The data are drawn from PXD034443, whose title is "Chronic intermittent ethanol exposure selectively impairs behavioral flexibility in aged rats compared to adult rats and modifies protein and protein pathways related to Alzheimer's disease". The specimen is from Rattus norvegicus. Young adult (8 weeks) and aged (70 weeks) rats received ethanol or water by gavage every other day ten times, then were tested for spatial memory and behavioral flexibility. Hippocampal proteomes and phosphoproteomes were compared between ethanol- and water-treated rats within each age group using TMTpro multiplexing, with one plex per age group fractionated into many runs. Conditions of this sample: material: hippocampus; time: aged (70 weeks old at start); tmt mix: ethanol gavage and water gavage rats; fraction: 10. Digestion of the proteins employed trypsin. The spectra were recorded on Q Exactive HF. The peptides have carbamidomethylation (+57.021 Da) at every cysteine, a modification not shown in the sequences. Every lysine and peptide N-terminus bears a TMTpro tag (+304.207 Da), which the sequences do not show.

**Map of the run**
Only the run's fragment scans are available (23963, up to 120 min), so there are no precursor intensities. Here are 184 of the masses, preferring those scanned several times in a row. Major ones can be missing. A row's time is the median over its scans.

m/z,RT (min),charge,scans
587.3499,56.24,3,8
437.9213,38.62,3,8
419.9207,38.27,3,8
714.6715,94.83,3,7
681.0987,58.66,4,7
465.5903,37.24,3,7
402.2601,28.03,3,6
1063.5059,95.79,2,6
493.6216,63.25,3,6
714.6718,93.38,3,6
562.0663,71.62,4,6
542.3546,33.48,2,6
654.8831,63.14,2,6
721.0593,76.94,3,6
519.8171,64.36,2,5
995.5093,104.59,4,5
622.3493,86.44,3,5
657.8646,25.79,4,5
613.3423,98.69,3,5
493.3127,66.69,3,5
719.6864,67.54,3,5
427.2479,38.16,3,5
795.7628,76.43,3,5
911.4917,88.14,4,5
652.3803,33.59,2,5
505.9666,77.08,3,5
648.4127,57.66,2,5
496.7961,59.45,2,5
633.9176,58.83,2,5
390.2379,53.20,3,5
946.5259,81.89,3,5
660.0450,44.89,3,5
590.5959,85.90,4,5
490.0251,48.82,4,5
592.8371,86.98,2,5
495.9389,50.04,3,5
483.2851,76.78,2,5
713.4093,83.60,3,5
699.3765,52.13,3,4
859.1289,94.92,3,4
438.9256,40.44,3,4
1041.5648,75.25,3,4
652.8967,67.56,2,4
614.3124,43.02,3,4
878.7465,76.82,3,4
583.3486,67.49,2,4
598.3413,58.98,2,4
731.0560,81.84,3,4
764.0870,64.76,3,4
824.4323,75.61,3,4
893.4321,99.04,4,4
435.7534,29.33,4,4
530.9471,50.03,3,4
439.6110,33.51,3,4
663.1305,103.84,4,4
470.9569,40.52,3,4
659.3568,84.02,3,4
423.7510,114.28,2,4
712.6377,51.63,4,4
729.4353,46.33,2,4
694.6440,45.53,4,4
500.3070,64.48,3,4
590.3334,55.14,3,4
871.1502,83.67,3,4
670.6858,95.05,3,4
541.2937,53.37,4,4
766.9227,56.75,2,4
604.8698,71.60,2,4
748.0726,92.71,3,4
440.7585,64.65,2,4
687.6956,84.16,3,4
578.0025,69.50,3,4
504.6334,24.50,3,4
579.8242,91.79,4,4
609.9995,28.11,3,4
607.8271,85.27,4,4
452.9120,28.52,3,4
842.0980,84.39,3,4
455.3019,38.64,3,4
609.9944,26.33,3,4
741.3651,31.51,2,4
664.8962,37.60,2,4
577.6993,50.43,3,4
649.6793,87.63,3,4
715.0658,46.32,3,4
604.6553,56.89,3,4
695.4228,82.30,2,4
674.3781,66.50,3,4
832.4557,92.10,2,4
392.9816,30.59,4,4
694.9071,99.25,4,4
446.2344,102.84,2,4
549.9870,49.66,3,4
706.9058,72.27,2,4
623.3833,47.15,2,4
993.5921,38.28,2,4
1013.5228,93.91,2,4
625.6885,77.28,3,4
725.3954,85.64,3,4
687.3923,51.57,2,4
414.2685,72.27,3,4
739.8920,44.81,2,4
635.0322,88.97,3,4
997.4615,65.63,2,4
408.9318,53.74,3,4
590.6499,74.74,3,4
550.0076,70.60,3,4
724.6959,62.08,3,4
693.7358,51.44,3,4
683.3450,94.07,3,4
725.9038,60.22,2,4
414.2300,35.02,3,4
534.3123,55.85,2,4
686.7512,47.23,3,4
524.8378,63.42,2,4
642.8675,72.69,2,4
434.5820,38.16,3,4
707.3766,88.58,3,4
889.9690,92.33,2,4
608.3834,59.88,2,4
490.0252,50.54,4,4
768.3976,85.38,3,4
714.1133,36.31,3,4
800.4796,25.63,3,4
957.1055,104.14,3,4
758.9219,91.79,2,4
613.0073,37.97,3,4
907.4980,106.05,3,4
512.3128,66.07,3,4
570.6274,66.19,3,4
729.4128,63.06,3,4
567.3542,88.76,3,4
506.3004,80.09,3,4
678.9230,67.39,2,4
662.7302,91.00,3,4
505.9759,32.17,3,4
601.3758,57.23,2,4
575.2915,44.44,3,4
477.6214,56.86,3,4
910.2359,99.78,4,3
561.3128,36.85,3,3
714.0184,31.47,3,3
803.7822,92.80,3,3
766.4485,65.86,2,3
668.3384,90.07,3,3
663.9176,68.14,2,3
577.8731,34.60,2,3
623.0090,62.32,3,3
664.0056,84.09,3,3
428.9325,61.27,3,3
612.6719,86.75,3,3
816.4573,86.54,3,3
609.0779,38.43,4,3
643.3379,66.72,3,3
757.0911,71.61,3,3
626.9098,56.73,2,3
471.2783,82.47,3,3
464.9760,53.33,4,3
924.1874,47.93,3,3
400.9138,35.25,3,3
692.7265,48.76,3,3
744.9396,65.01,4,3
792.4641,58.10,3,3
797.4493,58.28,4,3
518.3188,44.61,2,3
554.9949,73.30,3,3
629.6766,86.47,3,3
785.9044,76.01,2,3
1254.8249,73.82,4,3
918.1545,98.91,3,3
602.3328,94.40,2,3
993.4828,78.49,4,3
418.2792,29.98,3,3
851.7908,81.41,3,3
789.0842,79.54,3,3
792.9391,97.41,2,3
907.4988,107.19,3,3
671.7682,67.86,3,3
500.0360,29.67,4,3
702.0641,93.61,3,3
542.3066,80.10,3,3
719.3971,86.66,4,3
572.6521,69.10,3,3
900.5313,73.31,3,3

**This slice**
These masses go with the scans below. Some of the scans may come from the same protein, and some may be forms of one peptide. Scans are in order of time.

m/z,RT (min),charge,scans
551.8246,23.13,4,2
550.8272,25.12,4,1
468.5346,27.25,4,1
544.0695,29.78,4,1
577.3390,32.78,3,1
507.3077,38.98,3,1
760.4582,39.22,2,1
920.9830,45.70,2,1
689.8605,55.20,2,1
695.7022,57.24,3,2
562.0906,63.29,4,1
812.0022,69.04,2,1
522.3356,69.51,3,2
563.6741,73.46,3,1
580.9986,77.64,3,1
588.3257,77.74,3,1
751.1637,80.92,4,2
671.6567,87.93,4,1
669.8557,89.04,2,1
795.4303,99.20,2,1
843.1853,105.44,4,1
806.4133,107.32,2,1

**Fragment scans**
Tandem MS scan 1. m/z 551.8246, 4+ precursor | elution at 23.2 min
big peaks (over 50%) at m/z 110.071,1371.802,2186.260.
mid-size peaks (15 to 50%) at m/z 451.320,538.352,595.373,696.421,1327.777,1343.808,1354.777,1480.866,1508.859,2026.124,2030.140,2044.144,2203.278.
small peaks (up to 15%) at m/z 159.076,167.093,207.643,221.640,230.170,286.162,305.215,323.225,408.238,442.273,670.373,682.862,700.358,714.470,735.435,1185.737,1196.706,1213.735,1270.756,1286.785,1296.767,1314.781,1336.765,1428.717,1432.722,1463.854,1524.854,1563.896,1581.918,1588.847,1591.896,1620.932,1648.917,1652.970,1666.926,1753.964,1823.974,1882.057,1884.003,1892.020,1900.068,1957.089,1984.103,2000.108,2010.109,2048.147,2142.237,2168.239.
Suggested sequence: RPRPTTVTTGHTGSK (secure, 99%)
Peak identities:
y1: 451.32
y2: 538.35
y3: 595.37
y4: 696.42
b3: 714.47
b8: 1213.74
b9: 1314.78
b10: 1371.80
b11: 1508.86
b13: 1666.93
b14: 1753.96
y5-H2O++: 408.24
b8-NH3: 1196.71
b9-H2O: 1296.77
b10-NH3: 1354.78
b12-H2O: 1591.90
b13-H2O: 1648.92
a8: 1185.74
a9: 1286.79
a10: 1343.81
a11: 1480.87
p+++: 735.44
int. TG: 159.08
immonium H: 110.07
tag ion: 305.22

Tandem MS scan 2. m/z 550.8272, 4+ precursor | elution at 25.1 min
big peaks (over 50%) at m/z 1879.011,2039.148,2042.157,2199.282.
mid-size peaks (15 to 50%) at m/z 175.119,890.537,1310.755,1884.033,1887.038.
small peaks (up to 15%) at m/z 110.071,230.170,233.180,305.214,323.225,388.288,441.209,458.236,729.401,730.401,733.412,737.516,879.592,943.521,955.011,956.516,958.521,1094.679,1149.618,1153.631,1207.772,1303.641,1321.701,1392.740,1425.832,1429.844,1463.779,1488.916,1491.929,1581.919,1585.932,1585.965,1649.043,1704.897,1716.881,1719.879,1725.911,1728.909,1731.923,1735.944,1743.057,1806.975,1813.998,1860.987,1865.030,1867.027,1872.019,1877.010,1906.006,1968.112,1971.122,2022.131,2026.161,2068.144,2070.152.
Suggested sequence: KAASQTDKPADR (probable, 90%)
Peak identities:
y1: 175.12
y4: 458.24
y5: 890.54
y9: 1321.70
y10: 1392.74
y11: 1463.78
b1: 737.52
b3: 879.59
b5: 1094.68
b7: 1310.76
b8: 1743.06
b11: 2026.16
y4-NH3: 441.21
tag ion: 305.21

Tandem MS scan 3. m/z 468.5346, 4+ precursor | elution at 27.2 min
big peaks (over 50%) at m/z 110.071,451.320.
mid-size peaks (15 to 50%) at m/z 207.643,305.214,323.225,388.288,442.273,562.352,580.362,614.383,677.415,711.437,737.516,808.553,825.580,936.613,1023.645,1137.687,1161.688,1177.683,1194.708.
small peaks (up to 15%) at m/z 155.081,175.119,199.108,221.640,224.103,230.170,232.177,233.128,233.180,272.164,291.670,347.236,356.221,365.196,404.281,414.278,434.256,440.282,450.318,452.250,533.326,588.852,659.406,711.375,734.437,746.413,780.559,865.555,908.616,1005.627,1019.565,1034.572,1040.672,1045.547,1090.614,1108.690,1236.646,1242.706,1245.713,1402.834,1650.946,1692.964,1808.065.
Suggested sequence: KAQSNGPEK (secure, 99%)
Peak identities:
y1: 451.32
y2: 580.36
y3: 677.42
y4: 734.44
b1: 737.52
b2: 808.55
b3: 936.61
b4: 1023.65
b5: 1137.69
b6: 1194.71
y2-H2O: 562.35
y3-H2O: 659.41
b4-H2O: 1005.63
b6-NH3: 1177.68
b6-H2O++: 588.85
a2: 780.56
a3: 908.62
int. GP: 155.08
tag ion: 305.21

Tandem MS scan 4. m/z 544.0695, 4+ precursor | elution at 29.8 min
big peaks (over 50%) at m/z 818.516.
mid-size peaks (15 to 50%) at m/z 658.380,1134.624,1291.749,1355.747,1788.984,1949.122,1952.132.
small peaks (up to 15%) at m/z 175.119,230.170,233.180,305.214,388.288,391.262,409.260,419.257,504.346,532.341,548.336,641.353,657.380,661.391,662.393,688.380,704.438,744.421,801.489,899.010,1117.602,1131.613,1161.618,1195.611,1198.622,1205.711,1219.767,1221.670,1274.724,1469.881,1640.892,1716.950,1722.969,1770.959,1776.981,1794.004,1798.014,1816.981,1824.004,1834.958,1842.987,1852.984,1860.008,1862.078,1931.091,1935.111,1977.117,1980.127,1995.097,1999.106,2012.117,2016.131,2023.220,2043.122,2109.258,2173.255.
Suggested sequence: NLM[Oxidation]EKDPNKR (probable, 90%)
Peak identities:
y1: 175.12
y4: 818.52
b1: 419.26
b2: 532.34
b6: 1355.75
y3-NH3: 704.44
y4-NH3: 801.49
b4-CH4SO: 744.42
b6-CH4SO: 1291.75
a1: 391.26
a2: 504.35
p: 2173.26
tag ion: 305.21

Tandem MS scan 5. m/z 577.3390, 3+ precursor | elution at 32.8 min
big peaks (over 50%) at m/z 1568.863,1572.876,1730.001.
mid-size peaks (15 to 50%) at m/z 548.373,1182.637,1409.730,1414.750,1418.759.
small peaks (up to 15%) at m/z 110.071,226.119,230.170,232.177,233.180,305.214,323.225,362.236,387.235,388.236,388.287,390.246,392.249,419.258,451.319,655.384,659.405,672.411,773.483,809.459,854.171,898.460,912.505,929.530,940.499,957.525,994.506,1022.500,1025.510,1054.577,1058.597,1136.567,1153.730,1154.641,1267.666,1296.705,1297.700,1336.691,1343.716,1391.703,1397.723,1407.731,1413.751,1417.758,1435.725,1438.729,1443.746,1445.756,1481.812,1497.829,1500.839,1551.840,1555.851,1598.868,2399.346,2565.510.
Suggested sequence: GGPRPGMPQPK (probable, 90%)
Peak identities:
y1: 451.32
y2: 548.37
y4: 773.48
y7: 1058.60
b1: 362.24
b2: 419.26
b4: 672.41
b7: 957.53
b8: 1054.58
b9: 1182.64
y3-NH3: 659.41
b4-NH3: 655.38
b6-NH3: 809.46
b7-NH3: 940.50
a7: 929.53
a9: 1154.64
p: 1730.00
tag ion: 305.21

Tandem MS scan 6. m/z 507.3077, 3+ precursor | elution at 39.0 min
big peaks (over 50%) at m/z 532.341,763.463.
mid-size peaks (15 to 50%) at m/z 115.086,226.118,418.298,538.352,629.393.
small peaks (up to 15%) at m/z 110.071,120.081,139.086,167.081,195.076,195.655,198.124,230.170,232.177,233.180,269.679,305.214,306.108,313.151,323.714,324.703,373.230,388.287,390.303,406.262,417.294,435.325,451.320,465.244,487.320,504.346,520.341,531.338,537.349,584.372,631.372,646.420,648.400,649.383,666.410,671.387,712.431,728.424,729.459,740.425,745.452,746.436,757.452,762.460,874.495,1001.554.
Suggested sequence: LNPQPQSK (secure, 99%)
Peak identities:
y1: 451.32
y2: 538.35
y2++: 269.68
y3: 666.41
y4: 763.46
b1: 418.30
b2: 532.34
b3: 629.39
b4: 757.45
y2-H2O: 520.34
y3-H2O: 648.40
y3-NH3: 649.38
y3-H2O++: 324.70
y4-H2O: 745.45
y4-NH3: 746.44
y4-H2O++: 373.23
y5-NH3: 874.50
b4-NH3: 740.43
a1: 390.30
a2: 504.35
a4: 729.46
int. PQ-CO: 198.12
int. PQ: 226.12
int. PQS: 313.15
tag ion: 305.21

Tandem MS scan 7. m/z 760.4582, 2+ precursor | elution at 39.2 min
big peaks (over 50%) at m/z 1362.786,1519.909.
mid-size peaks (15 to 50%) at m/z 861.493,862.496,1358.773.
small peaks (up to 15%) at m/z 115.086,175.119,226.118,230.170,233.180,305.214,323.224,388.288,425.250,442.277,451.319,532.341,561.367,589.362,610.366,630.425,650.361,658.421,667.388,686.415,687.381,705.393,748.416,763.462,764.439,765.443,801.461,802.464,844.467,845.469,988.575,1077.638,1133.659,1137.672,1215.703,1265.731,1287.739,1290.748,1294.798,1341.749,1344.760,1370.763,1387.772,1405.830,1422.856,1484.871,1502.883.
The same neutral mass as scan 6, in a different charge state and at about the same time. The peaks in common include that scan's b2, y1 and y4.
Suggested sequence: LNPQPQSK (probable, 90%)
Peak identities:
y1: 451.32
y4: 763.46
y6: 988.58
b2: 532.34
p: 1519.91
tag ion: 305.21

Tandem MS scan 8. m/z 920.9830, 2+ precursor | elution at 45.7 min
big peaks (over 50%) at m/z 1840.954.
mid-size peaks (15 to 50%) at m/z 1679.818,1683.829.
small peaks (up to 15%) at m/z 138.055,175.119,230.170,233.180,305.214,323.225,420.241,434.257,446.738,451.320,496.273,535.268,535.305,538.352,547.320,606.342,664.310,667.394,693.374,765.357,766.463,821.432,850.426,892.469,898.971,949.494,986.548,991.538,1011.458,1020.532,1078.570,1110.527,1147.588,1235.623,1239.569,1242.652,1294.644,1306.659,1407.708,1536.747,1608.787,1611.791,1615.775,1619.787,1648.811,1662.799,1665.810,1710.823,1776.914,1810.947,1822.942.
Suggested sequence: ETASQAVSSEVSSVR (secure, 99%)
Peak identities:
y1: 175.12
y5: 547.32
y8: 850.43
y9: 949.49
y10: 1020.53
y12: 1235.62
y13: 1306.66
y14: 1407.71
b1: 434.26
b2: 535.31
b3: 606.34
b4: 693.37
b5: 821.43
b6: 892.47
b7: 991.54
b8: 1078.57
b10: 1294.64
b9-H2O: 1147.59
p: 1840.95
tag ion: 305.21

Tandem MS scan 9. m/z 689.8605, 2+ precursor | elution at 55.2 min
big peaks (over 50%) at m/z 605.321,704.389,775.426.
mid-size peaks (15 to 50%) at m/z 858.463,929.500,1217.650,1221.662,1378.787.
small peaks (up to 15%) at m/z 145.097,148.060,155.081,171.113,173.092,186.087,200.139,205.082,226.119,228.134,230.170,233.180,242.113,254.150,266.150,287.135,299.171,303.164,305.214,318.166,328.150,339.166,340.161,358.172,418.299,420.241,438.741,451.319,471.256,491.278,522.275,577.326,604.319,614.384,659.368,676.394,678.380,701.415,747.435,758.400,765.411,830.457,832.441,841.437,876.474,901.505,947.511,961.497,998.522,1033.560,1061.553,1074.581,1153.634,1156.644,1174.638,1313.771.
Suggested sequence: DANVATANLGE (secure, 99%)
Peak identities:
y1: 148.06
y2: 205.08
y3: 318.17
b1: 420.24
b2: 491.28
b3: 605.32
b4: 704.39
b5: 775.43
b6: 876.47
b7: 947.51
b8: 1061.55
b9: 1174.64
b5-NH3: 758.40
b6-H2O: 858.46
b7-H2O: 929.50
a3: 577.33
a4: 676.39
a5: 747.44
a8: 1033.56
int. AT-CO: 145.10
int. AT-H2O: 155.08
int. VA: 171.11
int. AT: 173.09
int. AN: 186.09
int. NL-CO: 200.14
int. NL: 228.13
int. TAN: 287.14
int. ANL: 299.17
int. ATAN: 358.17
tag ion: 305.21

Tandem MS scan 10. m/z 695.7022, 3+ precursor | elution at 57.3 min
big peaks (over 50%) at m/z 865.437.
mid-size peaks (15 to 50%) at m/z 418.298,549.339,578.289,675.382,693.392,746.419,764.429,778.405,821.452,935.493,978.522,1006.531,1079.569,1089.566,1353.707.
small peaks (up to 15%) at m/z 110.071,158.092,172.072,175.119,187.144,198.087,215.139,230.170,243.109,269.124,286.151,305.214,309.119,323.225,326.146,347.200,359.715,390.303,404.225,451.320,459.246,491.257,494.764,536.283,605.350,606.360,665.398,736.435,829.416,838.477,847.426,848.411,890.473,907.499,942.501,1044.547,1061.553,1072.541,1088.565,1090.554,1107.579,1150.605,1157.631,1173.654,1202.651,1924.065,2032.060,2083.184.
Suggested sequence: LMGSAGNATISTVSSTQR (secure, 99%)
Peak identities:
y1: 175.12
y3: 404.23
y4: 491.26
y5: 578.29
y7: 778.41
y8: 865.44
y9: 978.52
y10: 1079.57
y11: 1150.61
b1: 418.30
b2: 549.34
b3: 606.36
b4: 693.39
b5: 764.43
b6: 821.45
b7: 935.49
b8: 1006.53
b9: 1107.58
y1-NH3: 158.09
y2-NH3: 286.15
y8-H2O: 847.43
y8-NH3: 848.41
y10-H2O: 1061.55
b4-H2O: 675.38
b5-H2O: 746.42
b9-H2O: 1089.57
b9-NH3: 1090.55
b10-H2O: 1202.65
a1: 390.30
a4: 665.40
a5: 736.44
a7: 907.50
int. GN: 172.07
int. TI-CO: 187.14
int. TI: 215.14
int. AGN: 243.11
tag ion: 305.21

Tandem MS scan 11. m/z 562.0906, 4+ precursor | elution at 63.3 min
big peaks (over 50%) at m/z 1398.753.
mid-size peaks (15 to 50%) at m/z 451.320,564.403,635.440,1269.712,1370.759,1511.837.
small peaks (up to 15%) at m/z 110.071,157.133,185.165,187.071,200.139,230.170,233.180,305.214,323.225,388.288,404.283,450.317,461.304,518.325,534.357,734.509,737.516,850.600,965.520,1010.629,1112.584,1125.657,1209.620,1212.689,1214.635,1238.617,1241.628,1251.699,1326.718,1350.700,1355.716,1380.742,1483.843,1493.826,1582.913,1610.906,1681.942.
Suggested sequence: KLCDSGELVAIK (secure, 99%)
Peak identities:
y1: 451.32
y2: 564.40
y3: 635.44
y4: 734.51
b1: 737.52
b2: 850.60
b3: 1010.63
b4: 1125.66
b5: 1212.69
b6: 1269.71
b7: 1398.75
b8: 1511.84
b9: 1610.91
b10: 1681.94
b6-H2O: 1251.70
b7-H2O: 1380.74
b8-H2O: 1493.83
a7: 1370.76
a8: 1483.84
a9: 1582.91
int. GE: 187.07
tag ion: 305.21

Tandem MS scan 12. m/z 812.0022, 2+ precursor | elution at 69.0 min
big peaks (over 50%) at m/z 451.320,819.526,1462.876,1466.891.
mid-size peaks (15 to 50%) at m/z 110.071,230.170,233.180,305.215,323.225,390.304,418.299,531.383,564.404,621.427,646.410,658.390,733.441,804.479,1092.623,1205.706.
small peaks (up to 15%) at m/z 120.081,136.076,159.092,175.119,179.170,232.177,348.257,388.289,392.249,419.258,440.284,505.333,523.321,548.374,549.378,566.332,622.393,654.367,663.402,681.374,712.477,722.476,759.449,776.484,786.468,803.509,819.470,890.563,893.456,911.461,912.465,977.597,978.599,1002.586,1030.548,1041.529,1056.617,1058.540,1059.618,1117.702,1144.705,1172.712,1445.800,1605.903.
Suggested sequence: ILDSAPTGIK (secure, 99%)
Peak identities:
y1: 451.32
y2: 564.40
y3: 621.43
y4: 722.48
y5: 819.53
y6: 890.56
y7: 977.60
y8: 1092.62
y9: 1205.71
b1: 418.30
b2: 531.38
b3: 646.41
b4: 733.44
b5: 804.48
b7: 1002.59
b5-H2O: 786.47
a1: 390.30
a5: 776.48
tag ion: 305.22
y7 13C: 978.60

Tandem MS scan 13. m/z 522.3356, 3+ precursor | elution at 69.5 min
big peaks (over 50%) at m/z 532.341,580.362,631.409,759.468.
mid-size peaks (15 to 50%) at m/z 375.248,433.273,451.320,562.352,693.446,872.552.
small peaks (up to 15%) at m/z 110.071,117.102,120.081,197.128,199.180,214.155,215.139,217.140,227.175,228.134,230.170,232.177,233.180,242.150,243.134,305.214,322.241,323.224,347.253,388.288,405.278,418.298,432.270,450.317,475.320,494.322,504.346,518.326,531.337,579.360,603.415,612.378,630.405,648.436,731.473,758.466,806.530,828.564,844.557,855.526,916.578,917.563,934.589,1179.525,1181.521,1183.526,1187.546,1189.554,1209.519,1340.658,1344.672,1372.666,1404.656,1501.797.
Suggested sequence: QVVQLIEK (secure, 99%)
Peak identities:
y1: 451.32
y2: 580.36
y3: 693.45
y4: 806.53
y5: 934.59
b1: 433.27
b2: 532.34
b3: 631.41
b4: 759.47
b5: 872.55
y2-H2O: 562.35
y5-H2O: 916.58
y5-NH3: 917.56
b5-NH3: 855.53
a1: 405.28
a2: 504.35
a3: 603.42
a4: 731.47
a5: 844.56
int. LI-CO: 199.18
int. QL-CO: 214.16
int. IE-CO: 215.14
int. LI: 227.18
int. VQ: 228.13
int. QL: 242.15
int. IE: 243.13
tag ion: 305.21

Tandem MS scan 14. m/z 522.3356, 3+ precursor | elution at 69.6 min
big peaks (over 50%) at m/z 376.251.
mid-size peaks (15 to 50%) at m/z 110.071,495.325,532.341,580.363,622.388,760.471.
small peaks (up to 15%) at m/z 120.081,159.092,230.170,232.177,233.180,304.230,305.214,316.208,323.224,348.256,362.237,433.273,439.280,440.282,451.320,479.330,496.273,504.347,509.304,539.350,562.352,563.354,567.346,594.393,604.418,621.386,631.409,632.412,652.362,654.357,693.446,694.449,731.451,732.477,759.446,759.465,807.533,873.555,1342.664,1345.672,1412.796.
The same precursor as scan 13 and at about the same time. Shared peaks include scan 13's b1, b2, b3, b4, y1, y2 and y3.
Suggested sequence: QVVQLIEK (secure, 99%)
Peak identities:
y1: 451.32
y2: 580.36
y3: 693.45
b1: 433.27
b2: 532.34
b3: 631.41
b4: 759.47
y2-H2O: 562.35
a2: 504.35
tag ion: 305.21

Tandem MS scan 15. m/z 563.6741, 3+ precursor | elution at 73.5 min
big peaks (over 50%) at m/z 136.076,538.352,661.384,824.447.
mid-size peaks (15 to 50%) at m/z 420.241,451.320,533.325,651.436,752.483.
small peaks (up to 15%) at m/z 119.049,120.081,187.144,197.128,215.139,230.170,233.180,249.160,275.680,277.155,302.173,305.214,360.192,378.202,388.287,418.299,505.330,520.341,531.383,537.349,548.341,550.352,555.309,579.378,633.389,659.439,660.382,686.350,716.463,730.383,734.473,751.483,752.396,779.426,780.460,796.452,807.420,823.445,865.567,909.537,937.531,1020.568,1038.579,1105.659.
Suggested sequence: DLQYITISK (secure, 99%)
Peak identities:
y1: 451.32
y2: 538.35
y3: 651.44
y4: 752.48
y5: 865.57
b1: 420.24
b2: 533.33
b3: 661.38
b4: 824.45
b5: 937.53
b6: 1038.58
y2-H2O: 520.34
y4-H2O: 734.47
b4-NH3: 807.42
b6-H2O: 1020.57
a2: 505.33
a3: 633.39
a4: 796.45
a5: 909.54
int. IT-CO: 187.14
int. IT-H2O: 197.13
int. IT: 215.14
int. YI-CO: 249.16
int. YI: 277.16
int. TIS: 302.17
int. YIT-H2O: 360.19
int. YIT: 378.20
immonium Y: 136.08
tag ion: 305.21

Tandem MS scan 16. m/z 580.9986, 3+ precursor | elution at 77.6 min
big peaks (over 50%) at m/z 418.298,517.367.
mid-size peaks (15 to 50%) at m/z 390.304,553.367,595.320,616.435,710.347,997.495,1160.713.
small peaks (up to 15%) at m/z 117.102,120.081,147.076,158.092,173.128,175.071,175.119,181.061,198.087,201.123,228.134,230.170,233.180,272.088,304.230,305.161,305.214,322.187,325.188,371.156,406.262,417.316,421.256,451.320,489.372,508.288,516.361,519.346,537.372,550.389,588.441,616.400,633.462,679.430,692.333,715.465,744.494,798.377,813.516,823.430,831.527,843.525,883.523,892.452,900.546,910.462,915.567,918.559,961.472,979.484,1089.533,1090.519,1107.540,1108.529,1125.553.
Suggested sequence: LVVQSSIDSSVFR (secure, 99%)
Peak identities:
y1: 175.12
y2: 322.19
y3: 421.26
y4: 508.29
y5: 595.32
y6: 710.35
y7: 823.43
y8: 910.46
y9: 997.50
y10: 1125.55
b1: 418.30
b2: 517.37
b3: 616.44
b4: 744.49
b5: 831.53
b6: 918.56
y1-NH3: 158.09
y2-NH3: 305.16
y6-H2O: 692.33
y8-H2O: 892.45
y9-H2O: 979.48
y10-H2O: 1107.54
y10-NH3: 1108.53
b5-H2O: 813.52
b6-H2O: 900.55
a1: 390.30
a2: 489.37
a3: 588.44
int. SS-CO: 147.08
int. SI-CO: 173.13
int. SS: 175.07
int. SI: 201.12
int. VQ: 228.13
immonium F: 120.08
tag ion: 305.21

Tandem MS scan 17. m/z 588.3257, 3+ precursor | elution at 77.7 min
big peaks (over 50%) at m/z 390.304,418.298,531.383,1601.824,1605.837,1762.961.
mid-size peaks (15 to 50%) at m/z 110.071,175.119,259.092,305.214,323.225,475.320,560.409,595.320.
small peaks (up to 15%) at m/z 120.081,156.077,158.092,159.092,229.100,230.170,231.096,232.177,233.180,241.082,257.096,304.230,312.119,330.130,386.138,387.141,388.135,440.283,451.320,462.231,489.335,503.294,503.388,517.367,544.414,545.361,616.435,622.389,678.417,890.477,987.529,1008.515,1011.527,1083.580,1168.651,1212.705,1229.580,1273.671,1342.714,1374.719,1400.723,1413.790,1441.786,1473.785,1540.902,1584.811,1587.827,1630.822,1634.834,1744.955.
Relative to scan 16, the neutral mass is about 21.98 Da heavier. The peaks in common include scan 16's b1, b2, b3, y1 and y5.
Suggested sequence: LVVQSSIDSSVFR and a sodium ion in place of a proton (+21.982 Da), position not fixed by the fragments (probable, 90%)
Peak identities:
y1: 175.12
y5: 595.32
b1: 418.30
b2: 517.37
b3: 616.44
b8: 1168.65
b10: 1342.71
b11: 1441.79
y1-NH3: 158.09
y11-NH3: 1229.58
a1: 390.30
a11: 1413.79
p: 1762.96
immonium F: 120.08
tag ion: 305.21

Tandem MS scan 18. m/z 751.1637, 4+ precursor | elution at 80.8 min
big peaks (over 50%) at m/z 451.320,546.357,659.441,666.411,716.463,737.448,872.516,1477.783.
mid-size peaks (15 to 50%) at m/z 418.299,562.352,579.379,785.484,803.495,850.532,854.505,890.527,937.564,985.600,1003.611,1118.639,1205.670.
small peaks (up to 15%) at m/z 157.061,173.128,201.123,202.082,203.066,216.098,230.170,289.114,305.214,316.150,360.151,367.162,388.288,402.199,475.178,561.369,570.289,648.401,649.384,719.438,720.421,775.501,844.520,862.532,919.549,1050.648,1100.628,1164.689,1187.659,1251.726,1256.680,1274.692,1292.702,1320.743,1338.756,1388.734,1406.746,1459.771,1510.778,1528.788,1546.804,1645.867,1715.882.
Suggested sequence: LQLGSSLDSSNASVSSNLSLASQK (secure, 99%)
Peak identities:
y1: 451.32
y2: 579.38
y3: 666.41
y4: 737.45
y5: 850.53
y6: 937.56
y7: 1050.65
y8: 1164.69
y9: 1251.73
y10: 1338.76
b1: 418.30
b2: 546.36
b3: 659.44
b4: 716.46
b5: 803.50
b6: 890.53
b7: 1003.61
b8: 1118.64
b9: 1205.67
b10: 1292.70
b11: 1406.75
b12: 1477.78
y2-H2O: 561.37
y2-NH3: 562.35
y3-H2O: 648.40
y3-NH3: 649.38
y4-H2O: 719.44
y4-NH3: 720.42
y6-H2O: 919.55
y10-H2O: 1320.74
b5-H2O: 785.48
b6-H2O: 872.52
b7-H2O: 985.60
b8-H2O: 1100.63
b9-H2O: 1187.66
b10-H2O: 1274.69
b11-H2O: 1388.73
b12-H2O: 1459.77
b13-H2O: 1546.80
b14-H2O: 1645.87
a5: 775.50
a6: 862.53
int. SL-CO: 173.13
int. SL: 201.12
int. SN: 202.08
int. DS: 203.07
int. SQ: 216.10
int. SSN: 289.11
int. SLD: 316.15
int. SSNA: 360.15
int. SSNL: 402.20
tag ion: 305.21

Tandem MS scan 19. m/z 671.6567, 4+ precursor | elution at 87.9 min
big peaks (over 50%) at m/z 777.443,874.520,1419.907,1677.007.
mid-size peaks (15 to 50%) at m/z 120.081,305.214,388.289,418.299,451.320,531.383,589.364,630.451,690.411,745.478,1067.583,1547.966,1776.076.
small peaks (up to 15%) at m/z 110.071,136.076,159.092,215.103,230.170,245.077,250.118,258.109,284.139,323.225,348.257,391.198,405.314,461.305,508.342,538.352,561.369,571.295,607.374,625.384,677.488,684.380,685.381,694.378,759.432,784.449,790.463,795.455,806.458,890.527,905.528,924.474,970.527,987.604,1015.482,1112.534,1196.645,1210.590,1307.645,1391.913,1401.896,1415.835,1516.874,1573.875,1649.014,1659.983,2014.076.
Suggested sequence: IIVDELKQEVIST[Dehydrated]SSK (uncertain, 50%); or IIVDELKQEVISTS[Dehydrated]SK (outside chance, 30%); or IIVDELKQEVIS[Dehydrated]TSSK (outside chance, 10%)
Peak identities under the best match:
y1: 451.32
y2: 538.35
y3: 625.38
y5: 795.46
b1: 418.30
b2: 531.38
b3: 630.45
b4: 745.48
b5: 874.52
b6: 987.60
b7: 1419.91
b8: 1547.97
b9: 1677.01
b10: 1776.08
y3-H2O: 607.37
y4-H2O: 690.41
y5-H2O: 777.44
y6-H2O: 890.53
b7-H2O: 1401.90
b9-NH3: 1659.98
a7: 1391.91
a9: 1649.01
int. VD: 215.10
int. DE: 245.08
int. QE: 258.11
int. KQ: 561.37
int. DELK: 790.46
tag ion: 305.21

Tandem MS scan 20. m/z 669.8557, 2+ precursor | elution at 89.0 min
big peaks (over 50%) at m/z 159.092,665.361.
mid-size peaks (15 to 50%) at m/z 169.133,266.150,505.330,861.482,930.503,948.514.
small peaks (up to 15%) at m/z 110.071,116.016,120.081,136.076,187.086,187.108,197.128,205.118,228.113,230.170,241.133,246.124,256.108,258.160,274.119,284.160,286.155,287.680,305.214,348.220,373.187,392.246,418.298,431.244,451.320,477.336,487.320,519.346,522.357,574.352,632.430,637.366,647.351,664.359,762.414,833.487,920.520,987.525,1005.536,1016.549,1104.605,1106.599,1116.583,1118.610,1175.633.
Suggested sequence: SLCPVSWVS (secure, 99%)
Peak identities:
y2: 205.12
b1: 392.25
b2: 505.33
b3: 665.36
b4: 762.41
b5: 861.48
b6: 948.51
y2-H2O: 187.11
y3-H2O: 373.19
b2-H2O: 487.32
b3-H2O: 647.35
b6-H2O: 930.50
b7-H2O: 1116.58
a2: 477.34
a3: 637.37
a5: 833.49
a6: 920.52
int. PV-CO: 169.13
int. PV: 197.13
int. SW-CO: 246.12
int. SW-H2O: 256.11
int. WV-CO: 258.16
int. PVS-H2O: 266.15
int. SW: 274.12
int. PVS: 284.16
int. WV: 286.16
immonium W: 159.09
tag ion: 305.21

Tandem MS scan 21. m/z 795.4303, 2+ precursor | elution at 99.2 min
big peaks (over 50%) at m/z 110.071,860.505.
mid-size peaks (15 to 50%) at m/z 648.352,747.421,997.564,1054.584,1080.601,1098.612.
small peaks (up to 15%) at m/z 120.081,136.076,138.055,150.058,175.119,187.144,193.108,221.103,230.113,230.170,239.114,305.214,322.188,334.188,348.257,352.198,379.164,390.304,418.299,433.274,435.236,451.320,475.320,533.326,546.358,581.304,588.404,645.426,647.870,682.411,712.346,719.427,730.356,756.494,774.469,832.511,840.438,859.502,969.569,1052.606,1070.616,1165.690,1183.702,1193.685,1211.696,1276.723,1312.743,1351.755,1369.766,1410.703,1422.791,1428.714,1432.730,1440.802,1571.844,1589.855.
Suggested sequence: IDDVLHTLTGAM (secure, 99%)
Peak identities:
y1: 150.06
y4: 379.16
y7: 730.36
b1: 418.30
b2: 533.33
b3: 648.35
b4: 747.42
b5: 860.51
b6: 997.56
b7: 1098.61
b8: 1211.70
b9: 1312.74
b10: 1369.77
b11: 1440.80
y7-H2O: 712.35
b7-H2O: 1080.60
b8-H2O: 1193.69
b9-H2O++: 647.87
b10-H2O: 1351.76
b11-H2O: 1422.79
a1: 390.30
a4: 719.43
a5: 832.51
a6: 969.57
a7: 1070.62
a8: 1183.70
p: 1589.86
int. HT-H2O: 221.10
int. TGA: 230.11
int. HT: 239.11
int. LHT-H2O: 334.19
int. LHT: 352.20
immonium H: 110.07
tag ion: 305.21

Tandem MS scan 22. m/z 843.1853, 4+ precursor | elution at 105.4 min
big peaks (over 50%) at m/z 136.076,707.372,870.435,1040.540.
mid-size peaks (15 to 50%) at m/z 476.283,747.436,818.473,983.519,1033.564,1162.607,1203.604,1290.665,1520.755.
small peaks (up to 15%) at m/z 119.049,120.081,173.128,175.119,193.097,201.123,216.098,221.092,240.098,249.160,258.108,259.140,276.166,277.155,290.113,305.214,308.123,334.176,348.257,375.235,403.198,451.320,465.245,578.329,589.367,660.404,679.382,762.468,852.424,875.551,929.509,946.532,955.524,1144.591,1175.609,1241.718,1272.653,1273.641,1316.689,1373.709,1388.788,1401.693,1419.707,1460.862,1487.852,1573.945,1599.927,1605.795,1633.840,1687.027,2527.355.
Suggested sequence: CLEYLGYLGYSILTEQESQASAITVTR (secure, 99%)
Peak identities:
y1: 175.12
y2: 276.17
y3: 375.24
y4: 476.28
y5: 589.37
y6: 660.40
y7: 747.44
y8: 818.47
y9: 946.53
y10: 1033.56
y11: 1162.61
y12: 1290.67
y13: 1419.71
y14: 1520.76
y15: 1633.84
b1: 465.25
b2: 578.33
b3: 707.37
b4: 870.44
b5: 983.52
b6: 1040.54
b7: 1203.60
b8: 1316.69
b9: 1373.71
y2-NH3: 259.14
y9-NH3: 929.51
y11-H2O: 1144.59
y12-H2O: 1272.65
y12-NH3: 1273.64
y13-H2O: 1401.69
b4-H2O: 852.42
b11-H2O: 1605.80
a3: 679.38
a5: 955.52
a7: 1175.61
int. SI-CO: 173.13
int. GY-CO: 193.10
int. SI: 201.12
int. SQ: 216.10
int. GY: 221.09
int. EQ-H2O: 240.10
int. YL-CO: 249.16
int. EQ: 258.11
int. YL: 277.16
int. GYS-H2O: 290.11
int. GYS: 308.12
int. YLG: 334.18
immonium Y: 136.08
tag ion: 305.21

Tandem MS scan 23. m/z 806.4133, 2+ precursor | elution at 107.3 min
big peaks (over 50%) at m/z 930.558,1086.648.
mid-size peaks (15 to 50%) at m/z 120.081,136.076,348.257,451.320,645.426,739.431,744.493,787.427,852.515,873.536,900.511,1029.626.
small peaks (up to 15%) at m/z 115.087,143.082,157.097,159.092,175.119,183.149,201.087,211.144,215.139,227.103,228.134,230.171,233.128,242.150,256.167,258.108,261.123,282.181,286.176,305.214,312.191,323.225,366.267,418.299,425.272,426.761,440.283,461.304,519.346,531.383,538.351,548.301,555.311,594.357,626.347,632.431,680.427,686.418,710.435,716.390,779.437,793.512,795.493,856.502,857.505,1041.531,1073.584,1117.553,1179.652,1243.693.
Suggested sequence: unknown

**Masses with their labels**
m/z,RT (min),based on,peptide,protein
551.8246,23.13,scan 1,RPRPTTVTTGHTGSK,Camk1d
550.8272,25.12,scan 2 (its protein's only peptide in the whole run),KAASQTDKPADR,Evl (rests on one peptide)
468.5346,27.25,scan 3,KAQSNGPEK,Afdn
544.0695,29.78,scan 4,NLM[Oxidation]EKDPNKR,Camk1d
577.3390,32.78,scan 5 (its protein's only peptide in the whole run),GGPRPGMPQPK,Pianp (rests on one peptide)
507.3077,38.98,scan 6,LNPQPQSK,Kit
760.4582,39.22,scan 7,LNPQPQSK,Kit
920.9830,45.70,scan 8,ETASQAVSSEVSSVR,Ppp4r2
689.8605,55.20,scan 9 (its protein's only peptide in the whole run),DANVATANLGE,Chgb (rests on one peptide)
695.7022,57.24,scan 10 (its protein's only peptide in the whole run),LMGSAGNATISTVSSTQR,Cacna1c (rests on one peptide)
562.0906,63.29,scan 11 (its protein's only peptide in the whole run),KLCDSGELVAIK,Gsk3b (rests on one peptide)
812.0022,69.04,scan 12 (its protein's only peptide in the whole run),ILDSAPTGIK,Mib1 (rests on one peptide)
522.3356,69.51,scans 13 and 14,QVVQLIEK,Kit
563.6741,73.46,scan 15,DLQYITISK,Afdn
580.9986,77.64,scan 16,LVVQSSIDSSVFR,Kit
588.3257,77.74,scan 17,"LVVQSSIDSSVFR and a sodium ion in place of a proton (+21.982 Da), position not fixed by the fragments",Kit
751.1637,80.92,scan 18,LQLGSSLDSSNASVSSNLSLASQK,Camk1d
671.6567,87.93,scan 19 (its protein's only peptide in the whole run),IIVDELKQEVIST[Dehydrated]SSK (site uncertain),Rack1 (rests on one peptide)
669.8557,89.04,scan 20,SLCPVSWVS,RCG63044 (A6HV08)
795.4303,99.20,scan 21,IDDVLHTLTGAM,Afdn
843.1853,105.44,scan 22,CLEYLGYLGYSILTEQESQASAITVTR,Rhot1
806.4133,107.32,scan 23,unassigned,-

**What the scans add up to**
- Scans 1, 4 and 18: 3 peptides of calcium/calmodulin-dependent protein kinase (Camk1d, A6JLY7). These scans cover residues 258-267, 322-345 and 371-385 of its 385 residues.
- Scans 3, 15 and 21: 3 peptides of Afadin (Afdn, O35889). These scans cover residues 139-147, 766-777 and 1499-1507 of its 1829 residues.
- Scans 6, 7, 13, 14, 16 and 17: 3 peptides of Mast/stem cell growth factor receptor (Kit, Q63116). These scans cover residues 249-256, 474-486 and 920-927 of its 978 residues.